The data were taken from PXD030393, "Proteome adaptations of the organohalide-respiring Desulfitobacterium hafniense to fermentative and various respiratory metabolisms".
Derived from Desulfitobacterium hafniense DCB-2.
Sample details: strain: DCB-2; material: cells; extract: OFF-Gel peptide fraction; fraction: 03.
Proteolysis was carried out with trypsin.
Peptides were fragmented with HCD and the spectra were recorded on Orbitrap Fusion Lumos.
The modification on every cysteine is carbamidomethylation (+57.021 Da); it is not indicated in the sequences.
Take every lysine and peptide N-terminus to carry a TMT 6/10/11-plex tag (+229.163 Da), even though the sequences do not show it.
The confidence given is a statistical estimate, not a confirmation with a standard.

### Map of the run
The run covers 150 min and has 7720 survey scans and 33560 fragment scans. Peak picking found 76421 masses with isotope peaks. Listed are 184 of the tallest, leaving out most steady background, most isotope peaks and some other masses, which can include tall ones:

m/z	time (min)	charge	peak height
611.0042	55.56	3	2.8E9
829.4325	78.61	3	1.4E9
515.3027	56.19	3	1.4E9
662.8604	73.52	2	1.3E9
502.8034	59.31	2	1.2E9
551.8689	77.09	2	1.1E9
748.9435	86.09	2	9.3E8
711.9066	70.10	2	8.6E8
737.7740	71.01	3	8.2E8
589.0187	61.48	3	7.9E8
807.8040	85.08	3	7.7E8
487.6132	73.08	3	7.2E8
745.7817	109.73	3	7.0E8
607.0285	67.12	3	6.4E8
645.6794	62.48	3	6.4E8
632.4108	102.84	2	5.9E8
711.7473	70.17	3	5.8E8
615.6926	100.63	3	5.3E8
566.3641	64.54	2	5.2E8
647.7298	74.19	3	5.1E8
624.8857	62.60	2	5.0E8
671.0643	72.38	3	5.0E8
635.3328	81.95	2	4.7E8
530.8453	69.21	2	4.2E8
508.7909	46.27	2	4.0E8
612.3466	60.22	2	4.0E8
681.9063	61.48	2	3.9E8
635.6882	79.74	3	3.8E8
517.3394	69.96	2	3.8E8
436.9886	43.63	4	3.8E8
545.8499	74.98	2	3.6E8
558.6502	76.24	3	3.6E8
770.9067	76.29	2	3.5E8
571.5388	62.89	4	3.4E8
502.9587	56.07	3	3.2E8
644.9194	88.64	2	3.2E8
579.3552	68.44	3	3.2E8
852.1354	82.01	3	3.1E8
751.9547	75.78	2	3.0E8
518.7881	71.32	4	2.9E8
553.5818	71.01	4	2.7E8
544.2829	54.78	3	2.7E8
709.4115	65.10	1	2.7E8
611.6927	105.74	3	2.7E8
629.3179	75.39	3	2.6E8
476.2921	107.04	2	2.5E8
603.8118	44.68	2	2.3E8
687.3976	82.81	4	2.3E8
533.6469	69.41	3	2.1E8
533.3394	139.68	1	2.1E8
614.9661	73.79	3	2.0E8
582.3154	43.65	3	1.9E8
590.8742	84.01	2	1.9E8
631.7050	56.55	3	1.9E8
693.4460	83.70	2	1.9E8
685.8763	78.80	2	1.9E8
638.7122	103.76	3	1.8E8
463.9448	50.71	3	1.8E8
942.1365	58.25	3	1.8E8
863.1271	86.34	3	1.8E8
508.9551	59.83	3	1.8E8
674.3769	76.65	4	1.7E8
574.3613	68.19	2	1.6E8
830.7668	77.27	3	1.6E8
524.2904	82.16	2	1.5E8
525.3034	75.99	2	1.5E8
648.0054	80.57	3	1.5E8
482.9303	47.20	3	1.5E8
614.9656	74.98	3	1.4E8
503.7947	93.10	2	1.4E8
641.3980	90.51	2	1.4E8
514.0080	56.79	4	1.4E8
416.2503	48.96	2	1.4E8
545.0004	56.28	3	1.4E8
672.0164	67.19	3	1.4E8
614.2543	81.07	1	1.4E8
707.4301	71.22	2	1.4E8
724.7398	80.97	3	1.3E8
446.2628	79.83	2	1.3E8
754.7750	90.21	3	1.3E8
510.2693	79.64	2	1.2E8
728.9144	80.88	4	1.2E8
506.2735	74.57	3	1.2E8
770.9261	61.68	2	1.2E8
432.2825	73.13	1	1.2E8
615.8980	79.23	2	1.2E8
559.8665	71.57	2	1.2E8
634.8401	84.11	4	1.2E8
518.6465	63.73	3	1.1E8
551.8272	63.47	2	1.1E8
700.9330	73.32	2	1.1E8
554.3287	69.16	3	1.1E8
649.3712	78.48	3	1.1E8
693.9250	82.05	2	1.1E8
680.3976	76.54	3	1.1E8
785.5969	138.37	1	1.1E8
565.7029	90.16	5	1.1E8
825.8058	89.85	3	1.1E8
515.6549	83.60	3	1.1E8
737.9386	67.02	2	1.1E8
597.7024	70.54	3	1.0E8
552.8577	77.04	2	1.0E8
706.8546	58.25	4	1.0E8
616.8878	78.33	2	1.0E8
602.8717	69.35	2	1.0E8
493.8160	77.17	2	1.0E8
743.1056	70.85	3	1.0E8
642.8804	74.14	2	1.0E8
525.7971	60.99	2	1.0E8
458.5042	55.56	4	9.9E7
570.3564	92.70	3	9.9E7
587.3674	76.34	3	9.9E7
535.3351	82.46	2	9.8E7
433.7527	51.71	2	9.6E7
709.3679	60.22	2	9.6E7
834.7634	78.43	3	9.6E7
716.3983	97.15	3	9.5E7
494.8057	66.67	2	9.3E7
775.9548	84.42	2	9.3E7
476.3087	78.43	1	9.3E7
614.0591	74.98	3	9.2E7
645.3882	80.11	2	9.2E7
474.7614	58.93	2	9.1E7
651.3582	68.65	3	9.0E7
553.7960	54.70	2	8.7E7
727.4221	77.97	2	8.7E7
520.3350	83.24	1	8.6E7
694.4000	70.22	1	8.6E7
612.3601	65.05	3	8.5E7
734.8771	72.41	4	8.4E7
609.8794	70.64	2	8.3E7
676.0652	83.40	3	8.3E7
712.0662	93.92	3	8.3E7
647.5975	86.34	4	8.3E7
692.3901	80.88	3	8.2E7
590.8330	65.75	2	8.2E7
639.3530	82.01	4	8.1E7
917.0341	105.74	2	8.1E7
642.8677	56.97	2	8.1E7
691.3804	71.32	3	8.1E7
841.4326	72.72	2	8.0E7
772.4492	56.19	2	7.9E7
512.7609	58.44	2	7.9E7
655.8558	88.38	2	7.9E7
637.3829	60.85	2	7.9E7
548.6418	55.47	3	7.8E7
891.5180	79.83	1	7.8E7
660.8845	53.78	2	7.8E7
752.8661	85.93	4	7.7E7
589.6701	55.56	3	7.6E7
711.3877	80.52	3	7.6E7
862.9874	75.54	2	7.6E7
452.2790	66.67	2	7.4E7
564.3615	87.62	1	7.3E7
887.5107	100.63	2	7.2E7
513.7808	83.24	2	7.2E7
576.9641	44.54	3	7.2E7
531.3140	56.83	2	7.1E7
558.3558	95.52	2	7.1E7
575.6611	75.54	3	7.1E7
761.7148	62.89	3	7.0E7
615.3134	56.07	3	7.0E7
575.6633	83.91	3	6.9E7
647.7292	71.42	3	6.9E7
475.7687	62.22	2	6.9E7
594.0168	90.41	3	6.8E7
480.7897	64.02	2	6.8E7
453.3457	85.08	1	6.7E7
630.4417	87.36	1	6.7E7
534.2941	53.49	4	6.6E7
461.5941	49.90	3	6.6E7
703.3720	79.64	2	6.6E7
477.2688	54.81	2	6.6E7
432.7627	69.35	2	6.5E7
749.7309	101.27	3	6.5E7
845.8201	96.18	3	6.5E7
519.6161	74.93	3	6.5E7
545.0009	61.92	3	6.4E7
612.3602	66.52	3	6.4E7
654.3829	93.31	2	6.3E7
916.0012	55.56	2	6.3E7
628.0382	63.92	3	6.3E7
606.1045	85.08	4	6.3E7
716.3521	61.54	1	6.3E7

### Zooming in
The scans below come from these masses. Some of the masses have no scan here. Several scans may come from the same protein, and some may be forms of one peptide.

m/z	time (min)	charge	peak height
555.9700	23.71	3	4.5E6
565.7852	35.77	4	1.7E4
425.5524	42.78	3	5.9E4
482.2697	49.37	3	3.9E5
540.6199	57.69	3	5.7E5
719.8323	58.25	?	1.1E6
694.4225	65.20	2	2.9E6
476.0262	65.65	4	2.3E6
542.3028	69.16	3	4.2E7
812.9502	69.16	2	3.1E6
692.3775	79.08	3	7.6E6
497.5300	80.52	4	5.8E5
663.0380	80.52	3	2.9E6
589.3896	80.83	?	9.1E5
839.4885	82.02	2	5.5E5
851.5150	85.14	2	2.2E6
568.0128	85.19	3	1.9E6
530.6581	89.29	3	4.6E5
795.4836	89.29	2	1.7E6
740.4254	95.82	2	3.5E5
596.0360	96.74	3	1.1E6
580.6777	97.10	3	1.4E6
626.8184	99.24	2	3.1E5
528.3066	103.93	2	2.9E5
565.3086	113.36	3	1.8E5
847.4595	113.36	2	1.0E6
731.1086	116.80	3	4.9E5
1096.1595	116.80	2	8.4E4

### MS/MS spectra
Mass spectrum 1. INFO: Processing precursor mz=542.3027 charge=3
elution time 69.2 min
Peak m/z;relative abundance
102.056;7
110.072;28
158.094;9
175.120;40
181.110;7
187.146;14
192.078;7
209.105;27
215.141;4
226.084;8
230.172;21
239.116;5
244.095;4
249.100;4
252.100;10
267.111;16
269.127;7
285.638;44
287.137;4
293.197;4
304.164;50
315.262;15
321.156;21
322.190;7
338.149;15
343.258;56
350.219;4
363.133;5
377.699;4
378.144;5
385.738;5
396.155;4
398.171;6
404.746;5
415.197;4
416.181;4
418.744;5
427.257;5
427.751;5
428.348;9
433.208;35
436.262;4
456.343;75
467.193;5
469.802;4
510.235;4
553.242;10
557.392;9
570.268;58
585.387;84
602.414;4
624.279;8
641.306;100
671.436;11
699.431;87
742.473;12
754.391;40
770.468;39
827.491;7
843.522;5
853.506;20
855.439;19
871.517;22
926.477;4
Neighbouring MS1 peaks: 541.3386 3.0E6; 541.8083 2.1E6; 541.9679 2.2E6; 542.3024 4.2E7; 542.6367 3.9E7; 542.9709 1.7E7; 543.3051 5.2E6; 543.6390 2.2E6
Assigned peaks:
102.056: Imm-E
110.072: Imm-H
158.094: y1-17
175.120: y1
181.110: internal AH-28
187.146: internal TI-28
209.105: internal AH
215.141: internal TI
226.084: internal EN-18
230.172: intact tag
239.116: internal HE-28
244.095: internal EN
249.100: internal HE-18
267.111: internal HE
285.638: y4^2
287.137: y2-17
304.164: y2
315.262: a1
321.156: y5^2
322.190: internal IAH
338.149: internal AHE
343.258: b1
377.699: y6^2
378.144: internal HEE-18
396.155: internal HEE
415.197: y3-18
416.181: y3-17
428.348: a2
433.208: y3
456.343: b2
467.193: internal AHEE
553.242: y4-17
557.392: a3
570.268: y4
585.387: b3
624.279: y5-17
641.306: y5
671.436: a4
699.431: b4
742.473: a5
754.391: y6
770.468: b5
843.522: a6
853.506: b6-18
855.439: y7
871.517: b6
926.477: y8
Likeliest peptide: LIENATIAHEER
How sure: very strong
Runners-up: -
Source protein: Hydro-lyase, Fe-S type, tartrate/fumarate subfamily, alpha subunit (Dhaf_4397, B8FVK0)

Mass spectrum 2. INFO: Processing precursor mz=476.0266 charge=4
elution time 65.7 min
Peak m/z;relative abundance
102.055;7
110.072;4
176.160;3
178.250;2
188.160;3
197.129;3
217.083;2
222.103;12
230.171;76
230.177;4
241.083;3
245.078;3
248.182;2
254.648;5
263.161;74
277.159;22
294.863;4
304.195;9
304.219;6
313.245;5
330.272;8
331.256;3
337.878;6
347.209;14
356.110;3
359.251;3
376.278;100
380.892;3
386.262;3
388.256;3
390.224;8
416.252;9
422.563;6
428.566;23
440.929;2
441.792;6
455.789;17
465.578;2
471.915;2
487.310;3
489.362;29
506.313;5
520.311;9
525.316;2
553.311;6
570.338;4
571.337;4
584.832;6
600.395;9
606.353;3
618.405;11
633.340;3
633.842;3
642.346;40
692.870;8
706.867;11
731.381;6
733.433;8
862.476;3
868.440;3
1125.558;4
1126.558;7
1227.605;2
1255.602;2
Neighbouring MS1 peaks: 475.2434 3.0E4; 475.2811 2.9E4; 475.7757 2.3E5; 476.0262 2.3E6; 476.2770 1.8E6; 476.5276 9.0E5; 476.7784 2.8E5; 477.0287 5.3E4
Assigned peaks:
102.055: Imm-E
110.072: Imm-H
217.083: internal ED-28
230.171: intact tag
245.078: internal ED
277.159: b2^2
304.195: b3^3
347.209: b4^3
359.251: y1-17
376.278: y1
388.256: a1
390.224: b5^3
416.252: b1
428.566: b6^3
455.789: b3^2
487.310: internal KE
489.362: y2
520.311: b4^2
525.316: a2
553.311: b2
584.832: b5^2
600.395: y3-18
618.405: y3
633.340: b6-18^2
633.842: b6-18^2 iso1
642.346: b6^2
706.867: b7^2
731.381: internal KEED
733.433: y4
862.476: y5
Likeliest peptide: WHKEEDEIK
How sure: very strong
Runners-up: -
Source protein: 16S rRNA (cytosine(967)-C(5))-methyltransferase (Dhaf_3851, B8FS79)

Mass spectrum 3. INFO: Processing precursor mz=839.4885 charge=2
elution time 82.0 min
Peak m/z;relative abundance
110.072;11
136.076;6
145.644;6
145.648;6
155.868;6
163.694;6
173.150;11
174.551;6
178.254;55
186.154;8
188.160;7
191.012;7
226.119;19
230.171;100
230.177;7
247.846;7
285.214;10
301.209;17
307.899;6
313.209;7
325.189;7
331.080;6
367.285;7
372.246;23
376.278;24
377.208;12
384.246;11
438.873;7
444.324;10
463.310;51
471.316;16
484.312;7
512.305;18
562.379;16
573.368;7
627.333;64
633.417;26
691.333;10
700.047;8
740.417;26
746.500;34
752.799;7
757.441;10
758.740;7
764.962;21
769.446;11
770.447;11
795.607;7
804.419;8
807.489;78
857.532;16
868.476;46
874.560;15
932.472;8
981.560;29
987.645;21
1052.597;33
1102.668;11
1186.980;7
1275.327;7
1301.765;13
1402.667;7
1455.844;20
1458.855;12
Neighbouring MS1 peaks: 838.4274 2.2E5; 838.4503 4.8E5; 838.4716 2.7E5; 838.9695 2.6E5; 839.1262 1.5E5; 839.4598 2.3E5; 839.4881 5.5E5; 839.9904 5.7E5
Assigned peaks:
230.171: intact tag
376.278: y1
377.208: b1
384.246: b2-64
463.310: y2
512.305: b3-64
562.379: y3
627.333: b4-64
633.417: y4
691.333: b4
740.417: b5-64
746.500: y5
804.419: b5
807.489: p-64^2
857.532: y6-17
868.476: b6-64
874.560: y6
932.472: b6
981.560: b7-64
987.645: y7
1052.597: b8-64
1102.668: y8
1301.765: y10
Likeliest peptide: M[+15.9949]AQDLQLAVSK
How sure: very strong
Runners-up: -
Source protein: Methyl-accepting chemotaxis sensory transducer (Dhaf_1610, B8FPD3)

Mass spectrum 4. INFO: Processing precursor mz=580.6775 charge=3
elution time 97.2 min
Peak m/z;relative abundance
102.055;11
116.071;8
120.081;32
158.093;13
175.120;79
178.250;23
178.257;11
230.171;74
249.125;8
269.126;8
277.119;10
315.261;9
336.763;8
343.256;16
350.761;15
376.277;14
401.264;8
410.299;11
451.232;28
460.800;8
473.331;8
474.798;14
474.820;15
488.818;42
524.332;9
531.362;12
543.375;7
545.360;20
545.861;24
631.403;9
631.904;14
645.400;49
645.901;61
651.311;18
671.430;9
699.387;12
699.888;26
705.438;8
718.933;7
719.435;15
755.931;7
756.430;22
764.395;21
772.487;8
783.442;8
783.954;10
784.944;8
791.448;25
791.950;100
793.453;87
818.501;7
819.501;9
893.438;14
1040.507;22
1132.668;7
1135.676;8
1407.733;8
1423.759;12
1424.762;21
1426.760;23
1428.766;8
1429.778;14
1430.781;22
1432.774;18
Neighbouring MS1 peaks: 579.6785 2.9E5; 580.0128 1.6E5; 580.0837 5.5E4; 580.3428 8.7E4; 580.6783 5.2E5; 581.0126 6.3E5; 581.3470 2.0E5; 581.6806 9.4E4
Assigned peaks:
102.055: Imm-E
120.081: Imm-F
158.093: y1-17
175.120: y1
230.171: intact tag
315.261: a1
343.256: b1
350.761: b2^2
451.232: y3
488.818: b4^2
545.360: b5^2
545.861: b5^2 iso1
645.400: b7^2
645.901: b7^2 iso1
651.311: y5
699.387: y9^2
718.933: b8^2
764.395: y6
893.438: y7
1040.507: y8
Likeliest peptide: LKFEIAEFER
How sure: very strong
Runners-up: -
Source protein: PEGA domain-containing protein (Dhaf_4294, B8FUM9)

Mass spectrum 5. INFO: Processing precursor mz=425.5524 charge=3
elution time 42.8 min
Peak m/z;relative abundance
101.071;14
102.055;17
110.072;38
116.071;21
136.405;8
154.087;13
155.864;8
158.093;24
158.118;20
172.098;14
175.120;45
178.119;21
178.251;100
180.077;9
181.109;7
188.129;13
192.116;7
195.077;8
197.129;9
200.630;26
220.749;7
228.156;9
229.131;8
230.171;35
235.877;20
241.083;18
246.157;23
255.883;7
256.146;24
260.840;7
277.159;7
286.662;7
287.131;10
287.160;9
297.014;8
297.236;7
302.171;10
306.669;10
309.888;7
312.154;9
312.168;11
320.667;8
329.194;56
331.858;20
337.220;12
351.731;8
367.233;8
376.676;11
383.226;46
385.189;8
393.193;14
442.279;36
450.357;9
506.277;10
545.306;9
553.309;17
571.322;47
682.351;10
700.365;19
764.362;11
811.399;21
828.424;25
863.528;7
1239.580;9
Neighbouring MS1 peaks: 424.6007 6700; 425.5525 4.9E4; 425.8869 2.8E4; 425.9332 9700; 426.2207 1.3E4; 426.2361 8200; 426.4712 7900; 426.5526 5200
Assigned peaks: none
Likeliest peptide: unidentified

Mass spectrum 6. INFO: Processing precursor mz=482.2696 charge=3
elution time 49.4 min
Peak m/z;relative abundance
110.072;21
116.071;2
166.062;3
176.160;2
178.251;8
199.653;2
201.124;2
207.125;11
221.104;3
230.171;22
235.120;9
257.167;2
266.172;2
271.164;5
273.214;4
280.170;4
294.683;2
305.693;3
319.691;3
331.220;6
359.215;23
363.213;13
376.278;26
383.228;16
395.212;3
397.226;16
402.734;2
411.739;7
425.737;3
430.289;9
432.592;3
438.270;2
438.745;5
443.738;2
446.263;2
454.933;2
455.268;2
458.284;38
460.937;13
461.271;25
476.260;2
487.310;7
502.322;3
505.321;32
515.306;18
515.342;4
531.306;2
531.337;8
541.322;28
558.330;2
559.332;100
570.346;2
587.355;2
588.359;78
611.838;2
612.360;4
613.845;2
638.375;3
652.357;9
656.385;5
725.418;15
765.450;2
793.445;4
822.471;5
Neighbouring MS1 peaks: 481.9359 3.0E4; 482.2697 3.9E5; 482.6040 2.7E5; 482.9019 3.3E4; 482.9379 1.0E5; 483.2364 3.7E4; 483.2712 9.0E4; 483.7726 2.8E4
Assigned peaks:
110.072: Imm-H
201.124: internal VT
207.125: internal PH-28
230.171: intact tag
235.120: internal PH
331.220: a1
359.215: b1
363.213: y4-64^2
376.278: y1
395.212: y4^2
397.226: b5^2
411.739: y5-64^2
430.289: a2
443.738: y5^2
458.284: b2
460.937: p-64^3
487.310: y2-18
505.321: y2
531.337: a3
541.322: b3-18
559.332: b3
588.359: y3-64
638.375: b4-18
652.357: y3
656.385: b4
725.418: y4-64
765.450: a5
793.445: b5
822.471: y5-64
Likeliest peptide: EVTPHM[+15.9949]EK
How sure: very strong
Runners-up: -
Source protein: Methyl-accepting chemotaxis sensory transducer (Dhaf_1610, B8FPD3)

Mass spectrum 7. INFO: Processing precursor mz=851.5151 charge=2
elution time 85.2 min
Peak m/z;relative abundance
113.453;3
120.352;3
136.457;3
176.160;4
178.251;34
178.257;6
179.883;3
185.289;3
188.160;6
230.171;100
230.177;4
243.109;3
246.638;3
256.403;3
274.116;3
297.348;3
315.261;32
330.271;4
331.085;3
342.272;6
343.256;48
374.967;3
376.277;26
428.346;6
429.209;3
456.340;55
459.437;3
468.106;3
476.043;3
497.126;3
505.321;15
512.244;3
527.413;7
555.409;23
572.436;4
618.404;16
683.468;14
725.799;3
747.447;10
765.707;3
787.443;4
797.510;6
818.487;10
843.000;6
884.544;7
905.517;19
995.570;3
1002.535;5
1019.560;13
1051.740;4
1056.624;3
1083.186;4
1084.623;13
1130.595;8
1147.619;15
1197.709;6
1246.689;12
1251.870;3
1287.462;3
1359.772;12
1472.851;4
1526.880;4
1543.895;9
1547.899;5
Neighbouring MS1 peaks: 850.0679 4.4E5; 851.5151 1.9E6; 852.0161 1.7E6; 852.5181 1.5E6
Assigned peaks:
230.171: intact tag
243.109: internal QN
315.261: a1
343.256: b1
376.277: y1
428.346: a2
429.209: internal VQNS
456.340: b2
505.321: y2
527.413: a3
555.409: b3
618.404: y3
683.468: b4
747.447: y4
797.510: b5
818.487: y5
843.000: p-17^2
884.544: b6
905.517: y6
1002.535: y7-17
1019.560: y7
1056.624: a8
1084.623: b8
1130.595: y8-17
1147.619: y8
1197.709: b9
1246.689: y9
1359.772: y10
Likeliest peptide: IIVQNSAELEK
How sure: very strong
Runners-up: -
Source protein: TPM domain-containing protein (Dhaf_0875, B8FX52)

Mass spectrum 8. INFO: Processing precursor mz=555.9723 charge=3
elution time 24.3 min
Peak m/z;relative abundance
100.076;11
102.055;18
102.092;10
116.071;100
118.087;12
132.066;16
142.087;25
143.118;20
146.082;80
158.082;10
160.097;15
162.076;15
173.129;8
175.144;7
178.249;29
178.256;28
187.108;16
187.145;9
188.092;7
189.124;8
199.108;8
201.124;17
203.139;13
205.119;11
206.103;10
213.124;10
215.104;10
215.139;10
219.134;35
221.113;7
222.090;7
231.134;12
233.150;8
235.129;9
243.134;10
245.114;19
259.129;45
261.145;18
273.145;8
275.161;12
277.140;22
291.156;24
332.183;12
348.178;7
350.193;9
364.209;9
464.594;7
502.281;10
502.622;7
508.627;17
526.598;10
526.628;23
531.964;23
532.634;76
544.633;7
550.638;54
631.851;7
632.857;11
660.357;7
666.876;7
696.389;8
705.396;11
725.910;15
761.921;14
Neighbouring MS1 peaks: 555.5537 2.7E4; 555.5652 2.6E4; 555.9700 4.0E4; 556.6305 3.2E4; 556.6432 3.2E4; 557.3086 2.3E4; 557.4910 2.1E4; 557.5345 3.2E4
Assigned peaks: none
Likeliest peptide: not identified

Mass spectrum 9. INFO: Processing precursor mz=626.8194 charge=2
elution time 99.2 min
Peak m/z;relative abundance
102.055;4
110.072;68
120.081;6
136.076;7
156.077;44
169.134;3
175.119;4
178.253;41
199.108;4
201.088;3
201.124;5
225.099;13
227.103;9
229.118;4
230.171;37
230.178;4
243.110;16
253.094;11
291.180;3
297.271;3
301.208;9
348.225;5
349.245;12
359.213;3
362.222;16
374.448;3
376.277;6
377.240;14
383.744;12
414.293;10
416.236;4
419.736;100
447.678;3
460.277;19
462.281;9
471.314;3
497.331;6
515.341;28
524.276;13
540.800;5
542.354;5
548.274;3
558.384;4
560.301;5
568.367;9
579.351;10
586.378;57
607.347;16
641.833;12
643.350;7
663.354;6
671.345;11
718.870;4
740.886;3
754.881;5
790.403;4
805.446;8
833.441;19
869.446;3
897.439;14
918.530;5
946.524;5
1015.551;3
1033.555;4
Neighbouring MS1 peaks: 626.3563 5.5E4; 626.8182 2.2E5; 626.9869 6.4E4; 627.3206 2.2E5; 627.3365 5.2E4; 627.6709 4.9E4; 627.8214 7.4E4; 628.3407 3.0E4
Assigned peaks: none
Likeliest peptide: no peptide assigned

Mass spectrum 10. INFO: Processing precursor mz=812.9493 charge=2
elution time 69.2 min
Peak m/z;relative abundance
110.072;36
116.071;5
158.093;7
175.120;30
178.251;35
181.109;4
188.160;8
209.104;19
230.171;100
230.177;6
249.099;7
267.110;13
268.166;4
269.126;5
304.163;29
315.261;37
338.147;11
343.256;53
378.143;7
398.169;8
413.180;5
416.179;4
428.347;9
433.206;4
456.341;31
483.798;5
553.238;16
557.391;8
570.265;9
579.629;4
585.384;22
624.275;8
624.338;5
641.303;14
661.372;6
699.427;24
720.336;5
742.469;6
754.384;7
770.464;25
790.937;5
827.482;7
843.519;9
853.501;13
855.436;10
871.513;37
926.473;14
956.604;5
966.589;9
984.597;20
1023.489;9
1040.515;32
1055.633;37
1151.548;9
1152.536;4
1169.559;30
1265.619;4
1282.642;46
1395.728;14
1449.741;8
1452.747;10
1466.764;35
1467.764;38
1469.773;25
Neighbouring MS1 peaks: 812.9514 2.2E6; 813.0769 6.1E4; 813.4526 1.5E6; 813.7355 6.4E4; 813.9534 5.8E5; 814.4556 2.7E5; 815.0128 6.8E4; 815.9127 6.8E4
The same neutral mass as scan 1, at another charge and at about the same time. Shared peaks include scan 1's y1, y2, y3, y4, y5, y6, y7 and y8.
Assigned peaks:
110.072: Imm-H
158.093: y1-17
175.120: y1
181.109: internal AH-28
209.104: internal AH
230.171: intact tag
249.099: internal HE-18
267.110: internal HE
304.163: y2
315.261: a1
338.147: internal AHE
343.256: b1
416.179: y3-17
428.347: a2
433.206: y3
456.341: b2
553.238: y4-17
557.391: a3
570.265: y4
585.384: b3
624.275: y5-17
641.303: y5
661.372: b10^2
699.427: b4
742.469: a5
754.384: y6
770.464: b5
843.519: a6
853.501: b6-18
855.436: y7
871.513: b6
926.473: y8
956.604: a7
966.589: b7-18
984.597: b7
1023.489: y9-17
1040.515: y9
1055.633: b8
1151.548: y10-18
1152.536: y10-17
1169.559: y10
1265.619: y11-17
1282.642: y11
Likeliest peptide: LIENATIAHEER
How sure: very strong
Runners-up: -
Source protein: Hydro-lyase, Fe-S type, tartrate/fumarate subfamily, alpha subunit (Dhaf_4397, B8FVK0)

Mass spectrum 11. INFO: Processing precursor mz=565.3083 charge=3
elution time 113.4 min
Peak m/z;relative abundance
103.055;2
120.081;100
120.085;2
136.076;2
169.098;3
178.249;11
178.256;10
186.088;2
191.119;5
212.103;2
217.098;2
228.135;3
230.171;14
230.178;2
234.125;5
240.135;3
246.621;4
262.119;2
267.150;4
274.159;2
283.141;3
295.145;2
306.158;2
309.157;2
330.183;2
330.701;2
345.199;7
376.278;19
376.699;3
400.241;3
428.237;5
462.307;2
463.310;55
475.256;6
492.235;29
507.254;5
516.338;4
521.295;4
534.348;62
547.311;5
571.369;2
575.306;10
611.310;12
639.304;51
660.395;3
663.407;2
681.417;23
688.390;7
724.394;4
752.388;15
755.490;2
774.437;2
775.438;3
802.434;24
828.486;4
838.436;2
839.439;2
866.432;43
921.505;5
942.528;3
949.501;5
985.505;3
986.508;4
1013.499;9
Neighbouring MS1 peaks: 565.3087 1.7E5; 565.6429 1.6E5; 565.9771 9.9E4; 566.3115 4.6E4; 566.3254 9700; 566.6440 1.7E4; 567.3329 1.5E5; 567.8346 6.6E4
Assigned peaks:
120.081: Imm-F
228.135: internal LN
230.171: intact tag
234.125: internal NF-28
262.119: internal NF
267.150: internal FF-28
295.145: internal FF
345.199: b1
376.278: y1
428.237: b2-64
463.310: y2
492.235: b2
516.338: y3-18
534.348: y3
575.306: b3-64
611.310: a3
639.304: b3
663.407: y4-18
681.417: y4
688.390: b4-64
724.394: a4
752.388: b4
802.434: b5-64
828.486: y5
838.436: a5
866.432: b5
942.528: y6
949.501: b6-64
985.505: a6
1013.499: b6
Likeliest peptide: DM[+15.9949]FLNFFASK
How sure: very strong
Runners-up: -
Source protein: Alanine--tRNA ligase (alaS, Q24UT2)

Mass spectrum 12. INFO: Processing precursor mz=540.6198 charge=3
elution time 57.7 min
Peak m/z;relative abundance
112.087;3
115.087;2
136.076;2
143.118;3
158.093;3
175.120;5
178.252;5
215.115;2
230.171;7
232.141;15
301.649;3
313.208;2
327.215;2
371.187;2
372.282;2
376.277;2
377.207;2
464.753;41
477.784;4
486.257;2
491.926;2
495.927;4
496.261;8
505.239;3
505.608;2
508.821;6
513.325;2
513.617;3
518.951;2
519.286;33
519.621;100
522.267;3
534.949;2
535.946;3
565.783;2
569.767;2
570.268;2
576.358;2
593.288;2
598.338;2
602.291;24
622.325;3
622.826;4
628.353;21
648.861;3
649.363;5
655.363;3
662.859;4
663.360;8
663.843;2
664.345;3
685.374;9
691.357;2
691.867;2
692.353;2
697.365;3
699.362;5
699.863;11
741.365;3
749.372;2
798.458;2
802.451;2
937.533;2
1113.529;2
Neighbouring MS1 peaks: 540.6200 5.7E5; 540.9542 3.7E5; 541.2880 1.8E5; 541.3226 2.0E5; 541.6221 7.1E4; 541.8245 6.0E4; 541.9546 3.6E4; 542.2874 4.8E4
Assigned peaks:
112.087: Imm-R-17
158.093: y1-17
175.120: y1
215.115: y2-17
230.171: intact tag
232.141: y2
301.649: y6^2
327.215: internal GIR
371.187: y7-17^2
377.207: b1
464.753: y9^2
505.239: y5
513.325: b3-64
519.286: p-64^3
522.267: y10^2
534.949: p-17^3
565.783: y11^2
602.291: y6
622.325: y12^2
622.826: y12^2 iso1
628.353: b4-64
685.374: b5-64
692.353: b4
741.365: y7-17
749.372: b5
798.458: b6-64
1113.529: y11-17
Likeliest peptide: M[+15.9949]LSDGIRPGSEGR
How sure: very strong
Runners-up: -
Source protein: Alanine--tRNA ligase (alaS, Q24UT2)

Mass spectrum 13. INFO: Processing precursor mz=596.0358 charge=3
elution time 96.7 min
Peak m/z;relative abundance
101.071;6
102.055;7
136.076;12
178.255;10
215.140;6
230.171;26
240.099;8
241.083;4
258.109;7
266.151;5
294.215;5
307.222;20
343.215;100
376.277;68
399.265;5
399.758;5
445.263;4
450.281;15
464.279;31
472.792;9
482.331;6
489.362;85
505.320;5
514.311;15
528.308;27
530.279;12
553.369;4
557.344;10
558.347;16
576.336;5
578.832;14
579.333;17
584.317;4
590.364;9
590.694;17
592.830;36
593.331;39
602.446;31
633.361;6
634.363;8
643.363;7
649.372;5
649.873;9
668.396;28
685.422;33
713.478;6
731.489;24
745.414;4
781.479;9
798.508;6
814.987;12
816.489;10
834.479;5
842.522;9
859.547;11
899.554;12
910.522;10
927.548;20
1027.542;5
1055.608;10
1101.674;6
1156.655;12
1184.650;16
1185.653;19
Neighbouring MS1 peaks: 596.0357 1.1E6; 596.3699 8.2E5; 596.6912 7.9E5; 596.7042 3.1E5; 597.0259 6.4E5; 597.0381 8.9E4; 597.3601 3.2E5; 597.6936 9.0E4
Assigned peaks:
101.071: Imm-Q
102.055: Imm-E
230.171: intact tag
240.099: internal EQ-18
258.109: internal EQ
343.215: b4^2
376.277: y1
399.758: b5^2
464.279: b6^2
482.331: b2-17
489.362: y2
528.308: b7^2
553.369: b3-17
584.317: b8-17^2
590.364: p-17^3
590.694: p-17^3 iso1
592.830: b8^2
593.331: b8^2 iso1
602.446: y3
649.372: b9^2
668.396: b4-17
685.422: b4
713.478: y4-18
731.489: y4
781.479: b5-17
798.508: b5
842.522: y5-17
859.547: y5
899.554: a6
910.522: b6-17
927.548: b6
1055.608: b7
1101.674: y7
1156.655: a8
1184.650: b8
1185.653: b8 iso1
Likeliest peptide: RLADIEQEILK
How sure: very strong
Runners-up: -
Source protein: Hydro-lyase, Fe-S type, tartrate/fumarate subfamily, alpha subunit (Dhaf_4397, B8FVK0)

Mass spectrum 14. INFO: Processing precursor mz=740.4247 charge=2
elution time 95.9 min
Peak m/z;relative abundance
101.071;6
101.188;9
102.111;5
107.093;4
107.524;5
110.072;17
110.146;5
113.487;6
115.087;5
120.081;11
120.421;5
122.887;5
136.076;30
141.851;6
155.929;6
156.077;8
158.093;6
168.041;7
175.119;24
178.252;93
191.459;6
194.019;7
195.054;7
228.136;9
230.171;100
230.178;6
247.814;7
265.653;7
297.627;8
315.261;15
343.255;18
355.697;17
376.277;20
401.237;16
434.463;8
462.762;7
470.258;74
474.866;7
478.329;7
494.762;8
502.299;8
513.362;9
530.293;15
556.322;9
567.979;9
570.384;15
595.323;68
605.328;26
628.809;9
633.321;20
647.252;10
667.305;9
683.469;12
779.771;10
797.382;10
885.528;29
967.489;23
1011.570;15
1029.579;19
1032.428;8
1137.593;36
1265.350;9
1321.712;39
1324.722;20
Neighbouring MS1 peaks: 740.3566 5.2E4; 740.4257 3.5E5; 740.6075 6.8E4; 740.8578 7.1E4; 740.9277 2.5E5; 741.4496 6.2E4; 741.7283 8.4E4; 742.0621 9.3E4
Assigned peaks:
136.076: Imm-Y
158.093: y1-17
175.119: y1
228.136: internal GLG
230.171: intact tag
315.261: a1
343.255: b1
513.362: b3
570.384: b4
595.323: y5
683.469: b5
797.382: y7
885.528: b7
967.489: y9
1011.570: b9-18
1029.579: b9
1137.593: y11
Likeliest peptide: IGLGLSDGSYLR
How sure: very strong
Runners-up: -
Source protein: Sulfatase (Dhaf_3211, B8G1H8)

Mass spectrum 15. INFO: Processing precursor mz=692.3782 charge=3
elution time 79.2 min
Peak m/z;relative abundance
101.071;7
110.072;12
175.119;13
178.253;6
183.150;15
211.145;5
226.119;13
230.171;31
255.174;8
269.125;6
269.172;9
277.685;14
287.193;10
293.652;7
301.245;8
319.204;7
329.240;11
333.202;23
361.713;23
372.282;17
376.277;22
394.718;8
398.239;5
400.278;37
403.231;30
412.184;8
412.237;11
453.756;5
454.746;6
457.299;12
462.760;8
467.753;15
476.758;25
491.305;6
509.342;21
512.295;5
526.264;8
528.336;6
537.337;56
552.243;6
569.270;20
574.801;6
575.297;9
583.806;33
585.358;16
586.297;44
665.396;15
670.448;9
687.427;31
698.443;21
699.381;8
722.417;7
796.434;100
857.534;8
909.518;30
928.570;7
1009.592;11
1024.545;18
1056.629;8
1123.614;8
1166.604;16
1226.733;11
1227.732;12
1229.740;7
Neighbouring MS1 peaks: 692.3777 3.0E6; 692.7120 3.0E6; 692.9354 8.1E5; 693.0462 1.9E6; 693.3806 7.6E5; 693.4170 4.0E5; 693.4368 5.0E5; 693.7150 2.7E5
Assigned peaks:
101.071: Imm-Q
110.072: Imm-H
175.119: y1
183.150: internal IP-28
211.145: internal IP
226.119: internal PQ
230.171: intact tag
269.172: b3^2
287.193: b1
293.652: y5^2
333.202: b4^2
361.713: b5^2
372.282: a2
400.278: b2
403.231: b6-18^2
412.184: internal PQGE
412.237: b6^2
467.753: b7-18^2
476.758: b7^2
509.342: a3
537.337: b3
569.270: y5-17
574.801: b9-18^2
575.297: b9-17^2
583.806: b9^2
586.297: y5
665.396: b4
699.381: y6
722.417: b5
796.434: y7
909.518: y8
1024.545: y9
1123.614: y10
1166.604: b9
Likeliest peptide: GLHQGTEVDIPLPQGER
How sure: very strong
Runners-up: -
Source protein: Cobalt-precorrin-5B C(1)-methyltransferase (cbiD, B8G233)

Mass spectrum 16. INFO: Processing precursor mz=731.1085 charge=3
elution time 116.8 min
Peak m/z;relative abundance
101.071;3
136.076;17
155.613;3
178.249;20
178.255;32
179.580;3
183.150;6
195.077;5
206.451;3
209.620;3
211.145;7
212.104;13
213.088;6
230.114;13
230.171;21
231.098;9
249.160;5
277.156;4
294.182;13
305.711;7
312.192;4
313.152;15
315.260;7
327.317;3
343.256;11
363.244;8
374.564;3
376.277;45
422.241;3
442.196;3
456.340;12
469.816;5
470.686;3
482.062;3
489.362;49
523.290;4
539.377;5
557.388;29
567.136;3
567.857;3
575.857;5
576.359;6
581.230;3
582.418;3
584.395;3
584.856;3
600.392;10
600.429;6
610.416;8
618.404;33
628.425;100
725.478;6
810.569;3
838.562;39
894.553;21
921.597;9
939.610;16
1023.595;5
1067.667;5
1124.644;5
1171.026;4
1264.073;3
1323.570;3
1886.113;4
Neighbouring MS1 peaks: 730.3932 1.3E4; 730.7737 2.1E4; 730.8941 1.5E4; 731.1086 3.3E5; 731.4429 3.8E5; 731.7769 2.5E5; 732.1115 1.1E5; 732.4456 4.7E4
Assigned peaks:
101.071: Imm-Q
136.076: Imm-Y
183.150: internal PL-28
211.145: internal PL
212.104: internal TQ-18
213.088: internal TE-18
230.114: internal TQ
230.171: intact tag
231.098: internal TE
249.160: internal YL-28
277.156: internal YL
294.182: internal PLT-18
312.192: internal PLT
315.260: a1
343.256: b1
376.277: y1
456.340: b2
489.362: y2
539.377: b3-18
557.388: b3
600.392: y3-18
600.429: a4
610.416: b4-18
618.404: y3
628.425: b4
725.478: b5
810.569: a6
838.562: b6
894.553: y5
921.597: b7-18
939.610: b7
1023.595: y6
1067.667: b8
1124.644: y7
Likeliest peptide: LLTAPLTQTEYLELK
How sure: very strong
Runners-up: -
Source protein: Methyl-accepting chemotaxis sensory transducer (Dhaf_1610, B8FPD3)

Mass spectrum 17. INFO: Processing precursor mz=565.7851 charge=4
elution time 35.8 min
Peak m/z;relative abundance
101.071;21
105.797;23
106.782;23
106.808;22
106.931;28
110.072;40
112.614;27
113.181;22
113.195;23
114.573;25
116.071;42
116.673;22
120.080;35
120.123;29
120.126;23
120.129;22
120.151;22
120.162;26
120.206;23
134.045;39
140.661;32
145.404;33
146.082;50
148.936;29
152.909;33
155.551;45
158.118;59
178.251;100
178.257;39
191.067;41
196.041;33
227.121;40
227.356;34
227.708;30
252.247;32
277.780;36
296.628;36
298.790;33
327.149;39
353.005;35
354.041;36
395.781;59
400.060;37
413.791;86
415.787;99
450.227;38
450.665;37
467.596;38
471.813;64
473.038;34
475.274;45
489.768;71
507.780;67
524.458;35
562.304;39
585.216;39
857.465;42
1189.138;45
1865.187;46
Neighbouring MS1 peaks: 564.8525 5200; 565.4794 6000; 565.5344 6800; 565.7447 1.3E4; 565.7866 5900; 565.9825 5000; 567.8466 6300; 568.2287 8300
Assigned peaks: none
Likeliest peptide: unassigned

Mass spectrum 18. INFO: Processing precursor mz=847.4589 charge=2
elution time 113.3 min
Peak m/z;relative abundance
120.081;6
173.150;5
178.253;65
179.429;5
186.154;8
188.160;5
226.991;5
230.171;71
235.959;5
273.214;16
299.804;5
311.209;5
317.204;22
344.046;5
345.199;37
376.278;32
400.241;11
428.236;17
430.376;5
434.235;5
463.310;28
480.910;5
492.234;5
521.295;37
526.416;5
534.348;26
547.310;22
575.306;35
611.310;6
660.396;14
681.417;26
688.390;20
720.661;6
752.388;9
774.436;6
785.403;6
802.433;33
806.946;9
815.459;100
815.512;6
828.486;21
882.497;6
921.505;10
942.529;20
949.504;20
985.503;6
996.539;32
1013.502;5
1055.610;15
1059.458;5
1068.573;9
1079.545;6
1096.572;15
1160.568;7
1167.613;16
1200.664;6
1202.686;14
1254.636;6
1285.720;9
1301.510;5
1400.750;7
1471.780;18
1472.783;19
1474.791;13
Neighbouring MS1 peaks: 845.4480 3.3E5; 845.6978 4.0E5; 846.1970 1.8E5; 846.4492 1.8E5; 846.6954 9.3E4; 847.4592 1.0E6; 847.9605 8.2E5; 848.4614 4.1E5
Same neutral mass as scan 11, in a different charge state and at about the same time. The peaks in common include that scan's b4, b6, y1, y2, y3, y4, y5 and y6.
Assigned peaks:
120.081: Imm-F
230.171: intact tag
317.204: a1
345.199: b1
376.278: y1
428.236: b2-64
463.310: y2
492.234: b2
534.348: y3
575.306: b3-64
611.310: a3
681.417: y4
688.390: b4-64
752.388: b4
802.433: b5-64
815.459: p-64^2
828.486: y5
942.529: y6
949.504: b6-64
985.503: a6
1013.502: b6
1055.610: y7
1096.572: b7-64
1160.568: b7
1167.613: b8-64
1202.686: y8
1254.636: b9-64
1285.720: y9-64
Likeliest peptide: DM[+15.9949]FLNFFASK
How sure: very strong
Runners-up: -
Source protein: Alanine--tRNA ligase (alaS, Q24UT2)

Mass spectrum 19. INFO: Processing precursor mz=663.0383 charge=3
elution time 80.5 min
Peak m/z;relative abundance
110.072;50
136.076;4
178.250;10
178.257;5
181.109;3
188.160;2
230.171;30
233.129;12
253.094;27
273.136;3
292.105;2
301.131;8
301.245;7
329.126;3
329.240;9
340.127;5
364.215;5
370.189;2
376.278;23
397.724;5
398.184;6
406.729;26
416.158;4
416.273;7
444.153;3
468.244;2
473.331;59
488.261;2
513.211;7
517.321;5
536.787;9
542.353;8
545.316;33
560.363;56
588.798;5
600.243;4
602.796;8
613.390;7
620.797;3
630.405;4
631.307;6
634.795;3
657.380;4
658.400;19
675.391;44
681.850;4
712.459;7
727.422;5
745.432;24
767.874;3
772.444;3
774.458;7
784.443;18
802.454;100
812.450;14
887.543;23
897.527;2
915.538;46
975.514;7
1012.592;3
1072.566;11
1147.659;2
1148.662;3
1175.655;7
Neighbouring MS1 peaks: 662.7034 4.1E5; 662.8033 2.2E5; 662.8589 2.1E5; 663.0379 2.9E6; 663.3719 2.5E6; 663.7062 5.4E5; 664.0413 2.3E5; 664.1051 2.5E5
Assigned peaks:
110.072: Imm-H
136.076: Imm-Y
230.171: intact tag
253.094: internal HD
273.136: internal YH-28
301.131: internal YH
301.245: a1
329.240: b1
340.127: internal HDS
376.278: y1
397.724: y5-18^2
398.184: internal PYH
406.729: y5^2
416.158: internal YHD
416.273: b2
473.331: y2
488.261: y6^2
513.211: internal PYHD
517.321: a3
536.787: y7^2
542.353: y3-18
545.316: b3
560.363: y3
600.243: internal PYHDS
630.405: a4
657.380: y4-18
658.400: b4
675.391: y4
727.422: b5-18
745.432: b5
774.458: a6
784.443: b6-18
802.454: b6
812.450: y5
887.543: a7
897.527: b7-18
915.538: b7
975.514: y6
1012.592: b8
1072.566: y7
1147.659: a9
1175.655: b9
Likeliest peptide: VSELSGIPYHDSPK
How sure: very strong
Runners-up: -
Source protein: a variant or close relative of Alanine--tRNA ligase (alaS, Q24UT2)

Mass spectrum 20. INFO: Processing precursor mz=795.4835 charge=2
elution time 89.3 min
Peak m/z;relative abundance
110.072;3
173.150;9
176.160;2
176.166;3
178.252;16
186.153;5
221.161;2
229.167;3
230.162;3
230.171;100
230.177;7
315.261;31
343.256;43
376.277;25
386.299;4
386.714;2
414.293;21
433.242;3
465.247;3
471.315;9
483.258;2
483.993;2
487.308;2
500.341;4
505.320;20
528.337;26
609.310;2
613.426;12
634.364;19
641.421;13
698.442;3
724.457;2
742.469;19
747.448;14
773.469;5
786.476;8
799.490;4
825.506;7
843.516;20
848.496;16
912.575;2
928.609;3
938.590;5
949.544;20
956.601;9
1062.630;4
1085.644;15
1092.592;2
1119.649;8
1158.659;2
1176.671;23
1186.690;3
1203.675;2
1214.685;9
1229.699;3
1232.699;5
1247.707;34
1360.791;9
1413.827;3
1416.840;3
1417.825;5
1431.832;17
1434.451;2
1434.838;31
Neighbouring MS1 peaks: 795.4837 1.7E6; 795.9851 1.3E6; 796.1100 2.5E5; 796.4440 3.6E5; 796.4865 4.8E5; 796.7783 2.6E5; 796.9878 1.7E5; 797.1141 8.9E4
Assigned peaks:
230.171: intact tag
315.261: a1
343.256: b1
376.277: y1
487.308: y2-18
505.320: y2
634.364: y3
724.457: b5-18
742.469: b5
747.448: y4
786.476: p-18^2
825.506: b6-18
843.516: b6
848.496: y5
928.609: a7
938.590: b7-18
956.601: b7
1085.644: b8
1186.690: a9
1214.685: b9
1229.699: y9-18
1247.707: y9
Likeliest peptide: LLTQGTIEEK
How sure: very strong
Runners-up: -
Source protein: Non-specific serine/threonine protein kinase (Dhaf_2499, B8FUB3)

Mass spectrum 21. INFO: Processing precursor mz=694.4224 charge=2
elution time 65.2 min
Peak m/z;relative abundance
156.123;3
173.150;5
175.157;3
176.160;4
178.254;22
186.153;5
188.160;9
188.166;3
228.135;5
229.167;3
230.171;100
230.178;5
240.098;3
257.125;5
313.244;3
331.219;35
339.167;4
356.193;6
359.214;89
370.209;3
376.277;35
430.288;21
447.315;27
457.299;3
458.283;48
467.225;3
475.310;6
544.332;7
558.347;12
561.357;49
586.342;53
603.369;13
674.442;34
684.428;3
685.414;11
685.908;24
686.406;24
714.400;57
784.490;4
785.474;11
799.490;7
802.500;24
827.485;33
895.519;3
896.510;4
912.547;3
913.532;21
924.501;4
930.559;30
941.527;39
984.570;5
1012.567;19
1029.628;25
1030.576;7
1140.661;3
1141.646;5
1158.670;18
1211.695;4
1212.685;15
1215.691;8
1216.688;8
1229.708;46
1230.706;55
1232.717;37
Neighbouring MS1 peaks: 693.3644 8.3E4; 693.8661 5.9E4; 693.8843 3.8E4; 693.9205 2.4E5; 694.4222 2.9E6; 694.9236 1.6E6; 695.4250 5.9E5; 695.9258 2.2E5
Assigned peaks:
228.135: internal VQ
230.171: intact tag
257.125: internal QQ
331.219: a1
356.193: internal VQQ
359.214: b1
370.209: internal QQL
376.277: y1
430.288: a2
447.315: y2
458.283: b2
544.332: y3-17
558.347: a3
561.357: y3
586.342: b3
674.442: y4
685.414: p-18^2
685.908: p-17^2
686.406: a4
714.400: b4
785.474: y5-17
799.490: a5
802.500: y5
827.485: b5
913.532: y6-17
924.501: b6-17
930.559: y6
941.527: b6
984.570: a7
1012.567: b7
1029.628: y7
Likeliest peptide: EVQQLNAK
How sure: very strong
Runners-up: -
Source protein: Alanine--tRNA ligase (alaS, Q24UT2)

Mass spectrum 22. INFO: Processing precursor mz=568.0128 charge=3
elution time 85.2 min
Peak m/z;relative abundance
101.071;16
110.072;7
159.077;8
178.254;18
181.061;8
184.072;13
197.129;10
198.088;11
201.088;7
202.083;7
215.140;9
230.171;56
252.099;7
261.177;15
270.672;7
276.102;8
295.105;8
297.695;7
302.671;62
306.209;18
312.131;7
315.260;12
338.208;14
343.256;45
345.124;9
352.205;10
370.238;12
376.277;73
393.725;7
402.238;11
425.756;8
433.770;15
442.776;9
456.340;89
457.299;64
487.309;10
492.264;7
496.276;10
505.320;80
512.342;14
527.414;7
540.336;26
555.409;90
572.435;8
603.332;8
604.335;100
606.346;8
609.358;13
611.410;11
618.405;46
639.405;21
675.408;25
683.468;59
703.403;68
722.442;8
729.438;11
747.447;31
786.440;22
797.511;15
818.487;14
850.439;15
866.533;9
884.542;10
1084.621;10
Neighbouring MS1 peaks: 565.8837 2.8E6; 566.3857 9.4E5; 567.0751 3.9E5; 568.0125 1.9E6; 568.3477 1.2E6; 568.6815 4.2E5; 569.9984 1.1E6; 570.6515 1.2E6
Same neutral mass as scan 7, in a different charge state and at about the same time. The peaks in common include scan 7's b5, b6, b8, y1, y2, y3, y4 and y5.
Assigned peaks:
101.071: Imm-Q
159.077: internal SA
184.072: internal NS-18
201.088: internal AE
202.083: internal NS
230.171: intact tag
315.260: a1
343.256: b1
376.277: y1
456.340: b2
487.309: y2-18
505.320: y2
527.414: a3
555.409: b3
618.405: y3
683.468: b4
729.438: y4-18
747.447: y4
797.511: b5
818.487: y5
866.533: b6-18
884.542: b6
1084.621: b8
Likeliest peptide: IIVQNSAELEK
How sure: very strong
Runners-up: -
Source protein: TPM domain-containing protein (Dhaf_0875, B8FX52)

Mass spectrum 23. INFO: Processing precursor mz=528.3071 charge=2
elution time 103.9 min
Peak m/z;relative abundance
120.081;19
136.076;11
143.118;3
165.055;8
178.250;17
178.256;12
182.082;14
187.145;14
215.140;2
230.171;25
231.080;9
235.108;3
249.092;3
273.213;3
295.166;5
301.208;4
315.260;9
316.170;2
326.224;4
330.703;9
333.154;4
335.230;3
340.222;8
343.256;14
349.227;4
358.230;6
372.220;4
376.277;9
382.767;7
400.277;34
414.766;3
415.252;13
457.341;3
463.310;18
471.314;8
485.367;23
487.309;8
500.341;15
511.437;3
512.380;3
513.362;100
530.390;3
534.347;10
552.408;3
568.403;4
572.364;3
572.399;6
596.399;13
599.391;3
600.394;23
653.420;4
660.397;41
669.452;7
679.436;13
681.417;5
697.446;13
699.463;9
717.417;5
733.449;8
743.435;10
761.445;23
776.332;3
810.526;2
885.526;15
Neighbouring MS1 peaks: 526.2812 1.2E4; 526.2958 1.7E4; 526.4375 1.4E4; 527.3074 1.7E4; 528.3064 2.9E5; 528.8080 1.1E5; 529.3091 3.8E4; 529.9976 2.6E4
Assigned peaks:
136.076: Imm-Y
182.082: y1
187.145: internal TL-28
215.140: internal TL
230.171: intact tag
231.080: internal M[+15.9949]T-18
249.092: internal M[+15.9949]T
295.166: y2
315.260: a1
343.256: b1
400.277: b2
485.367: a3
513.362: b3
596.399: b4-64
660.397: b4
697.446: b5-64
733.449: a5
743.435: b5-18
761.445: b5
810.526: b6-64
Likeliest peptide: IGIM[+15.9949]TLY
How sure: very strong
Runners-up: -
Source protein: GTP-binding protein (Dhaf_4096, B8FTL3)

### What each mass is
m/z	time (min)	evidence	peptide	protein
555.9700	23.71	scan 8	unknown	-
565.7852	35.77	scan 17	unknown	-
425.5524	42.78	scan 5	unknown	-
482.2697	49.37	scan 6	EVTPHM[+15.9949]EK	Methyl-accepting chemotaxis sensory transducer (B8FPD3)
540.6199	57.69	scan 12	M[+15.9949]LSDGIRPGSEGR	alaS
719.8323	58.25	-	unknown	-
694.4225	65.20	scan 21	EVQQLNAK	alaS
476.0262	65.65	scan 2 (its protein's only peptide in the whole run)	WHKEEDEIK	16S rRNA (cytosine(967)-C(5))-methyltransferase (B8FS79) (rests on one peptide)
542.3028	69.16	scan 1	LIENATIAHEER	Hydro-lyase, Fe-S type, tartrate/fumarate subfamily, alpha subunit (B8FVK0)
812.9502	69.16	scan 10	LIENATIAHEER	Hydro-lyase, Fe-S type, tartrate/fumarate subfamily, alpha subunit (B8FVK0)
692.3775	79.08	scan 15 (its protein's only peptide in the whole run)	GLHQGTEVDIPLPQGER	cbiD (rests on one peptide)
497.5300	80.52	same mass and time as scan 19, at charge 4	VSELSGIPYHDSPK	a variant or close relative of alaS
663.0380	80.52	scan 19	VSELSGIPYHDSPK	a variant or close relative of alaS
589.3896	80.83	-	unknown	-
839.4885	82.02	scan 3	M[+15.9949]AQDLQLAVSK	Methyl-accepting chemotaxis sensory transducer (B8FPD3)
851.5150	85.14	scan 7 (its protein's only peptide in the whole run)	IIVQNSAELEK	TPM domain-containing protein (B8FX52) (rests on one peptide)
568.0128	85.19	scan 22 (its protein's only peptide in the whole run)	IIVQNSAELEK	TPM domain-containing protein (B8FX52) (rests on one peptide)
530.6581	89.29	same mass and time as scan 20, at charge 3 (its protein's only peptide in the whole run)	LLTQGTIEEK	Non-specific serine/threonine protein kinase (B8FUB3) (rests on one peptide)
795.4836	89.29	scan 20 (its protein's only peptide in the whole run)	LLTQGTIEEK	Non-specific serine/threonine protein kinase (B8FUB3) (rests on one peptide)
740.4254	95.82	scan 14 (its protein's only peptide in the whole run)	IGLGLSDGSYLR	Sulfatase (B8G1H8) (rests on one peptide)
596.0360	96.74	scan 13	RLADIEQEILK	Hydro-lyase, Fe-S type, tartrate/fumarate subfamily, alpha subunit (B8FVK0)
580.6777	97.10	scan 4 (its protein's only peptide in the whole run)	LKFEIAEFER	PEGA domain-containing protein (B8FUM9) (rests on one peptide)
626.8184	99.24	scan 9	unknown	-
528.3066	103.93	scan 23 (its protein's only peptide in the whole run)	IGIM[+15.9949]TLY	GTP-binding protein (B8FTL3) (rests on one peptide)
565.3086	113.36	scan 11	DM[+15.9949]FLNFFASK	alaS
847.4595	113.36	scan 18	DM[+15.9949]FLNFFASK	alaS
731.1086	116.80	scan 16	LLTAPLTQTEYLELK	Methyl-accepting chemotaxis sensory transducer (B8FPD3)
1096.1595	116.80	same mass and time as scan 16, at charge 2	LLTAPLTQTEYLELK	Methyl-accepting chemotaxis sensory transducer (B8FPD3)

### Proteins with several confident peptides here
- Scans 1, 10 and 13: 2 peptides of Hydro-lyase, Fe-S type, tartrate/fumarate subfamily, alpha subunit (Dhaf_4397, B8FVK0). These scans cover residues 52-63 and 220-230 of its 289 residues.
- Scans 3, 6 and 16: 3 peptides of Methyl-accepting chemotaxis sensory transducer (Dhaf_1610, B8FPD3). These scans cover residues 73-87, 153-160 and 559-569 of its 572 residues.
- Scans 11, 12, 18, 19 and 21: 4 peptides of Alanine--tRNA ligase (alaS, Q24UT2) or of its close relatives.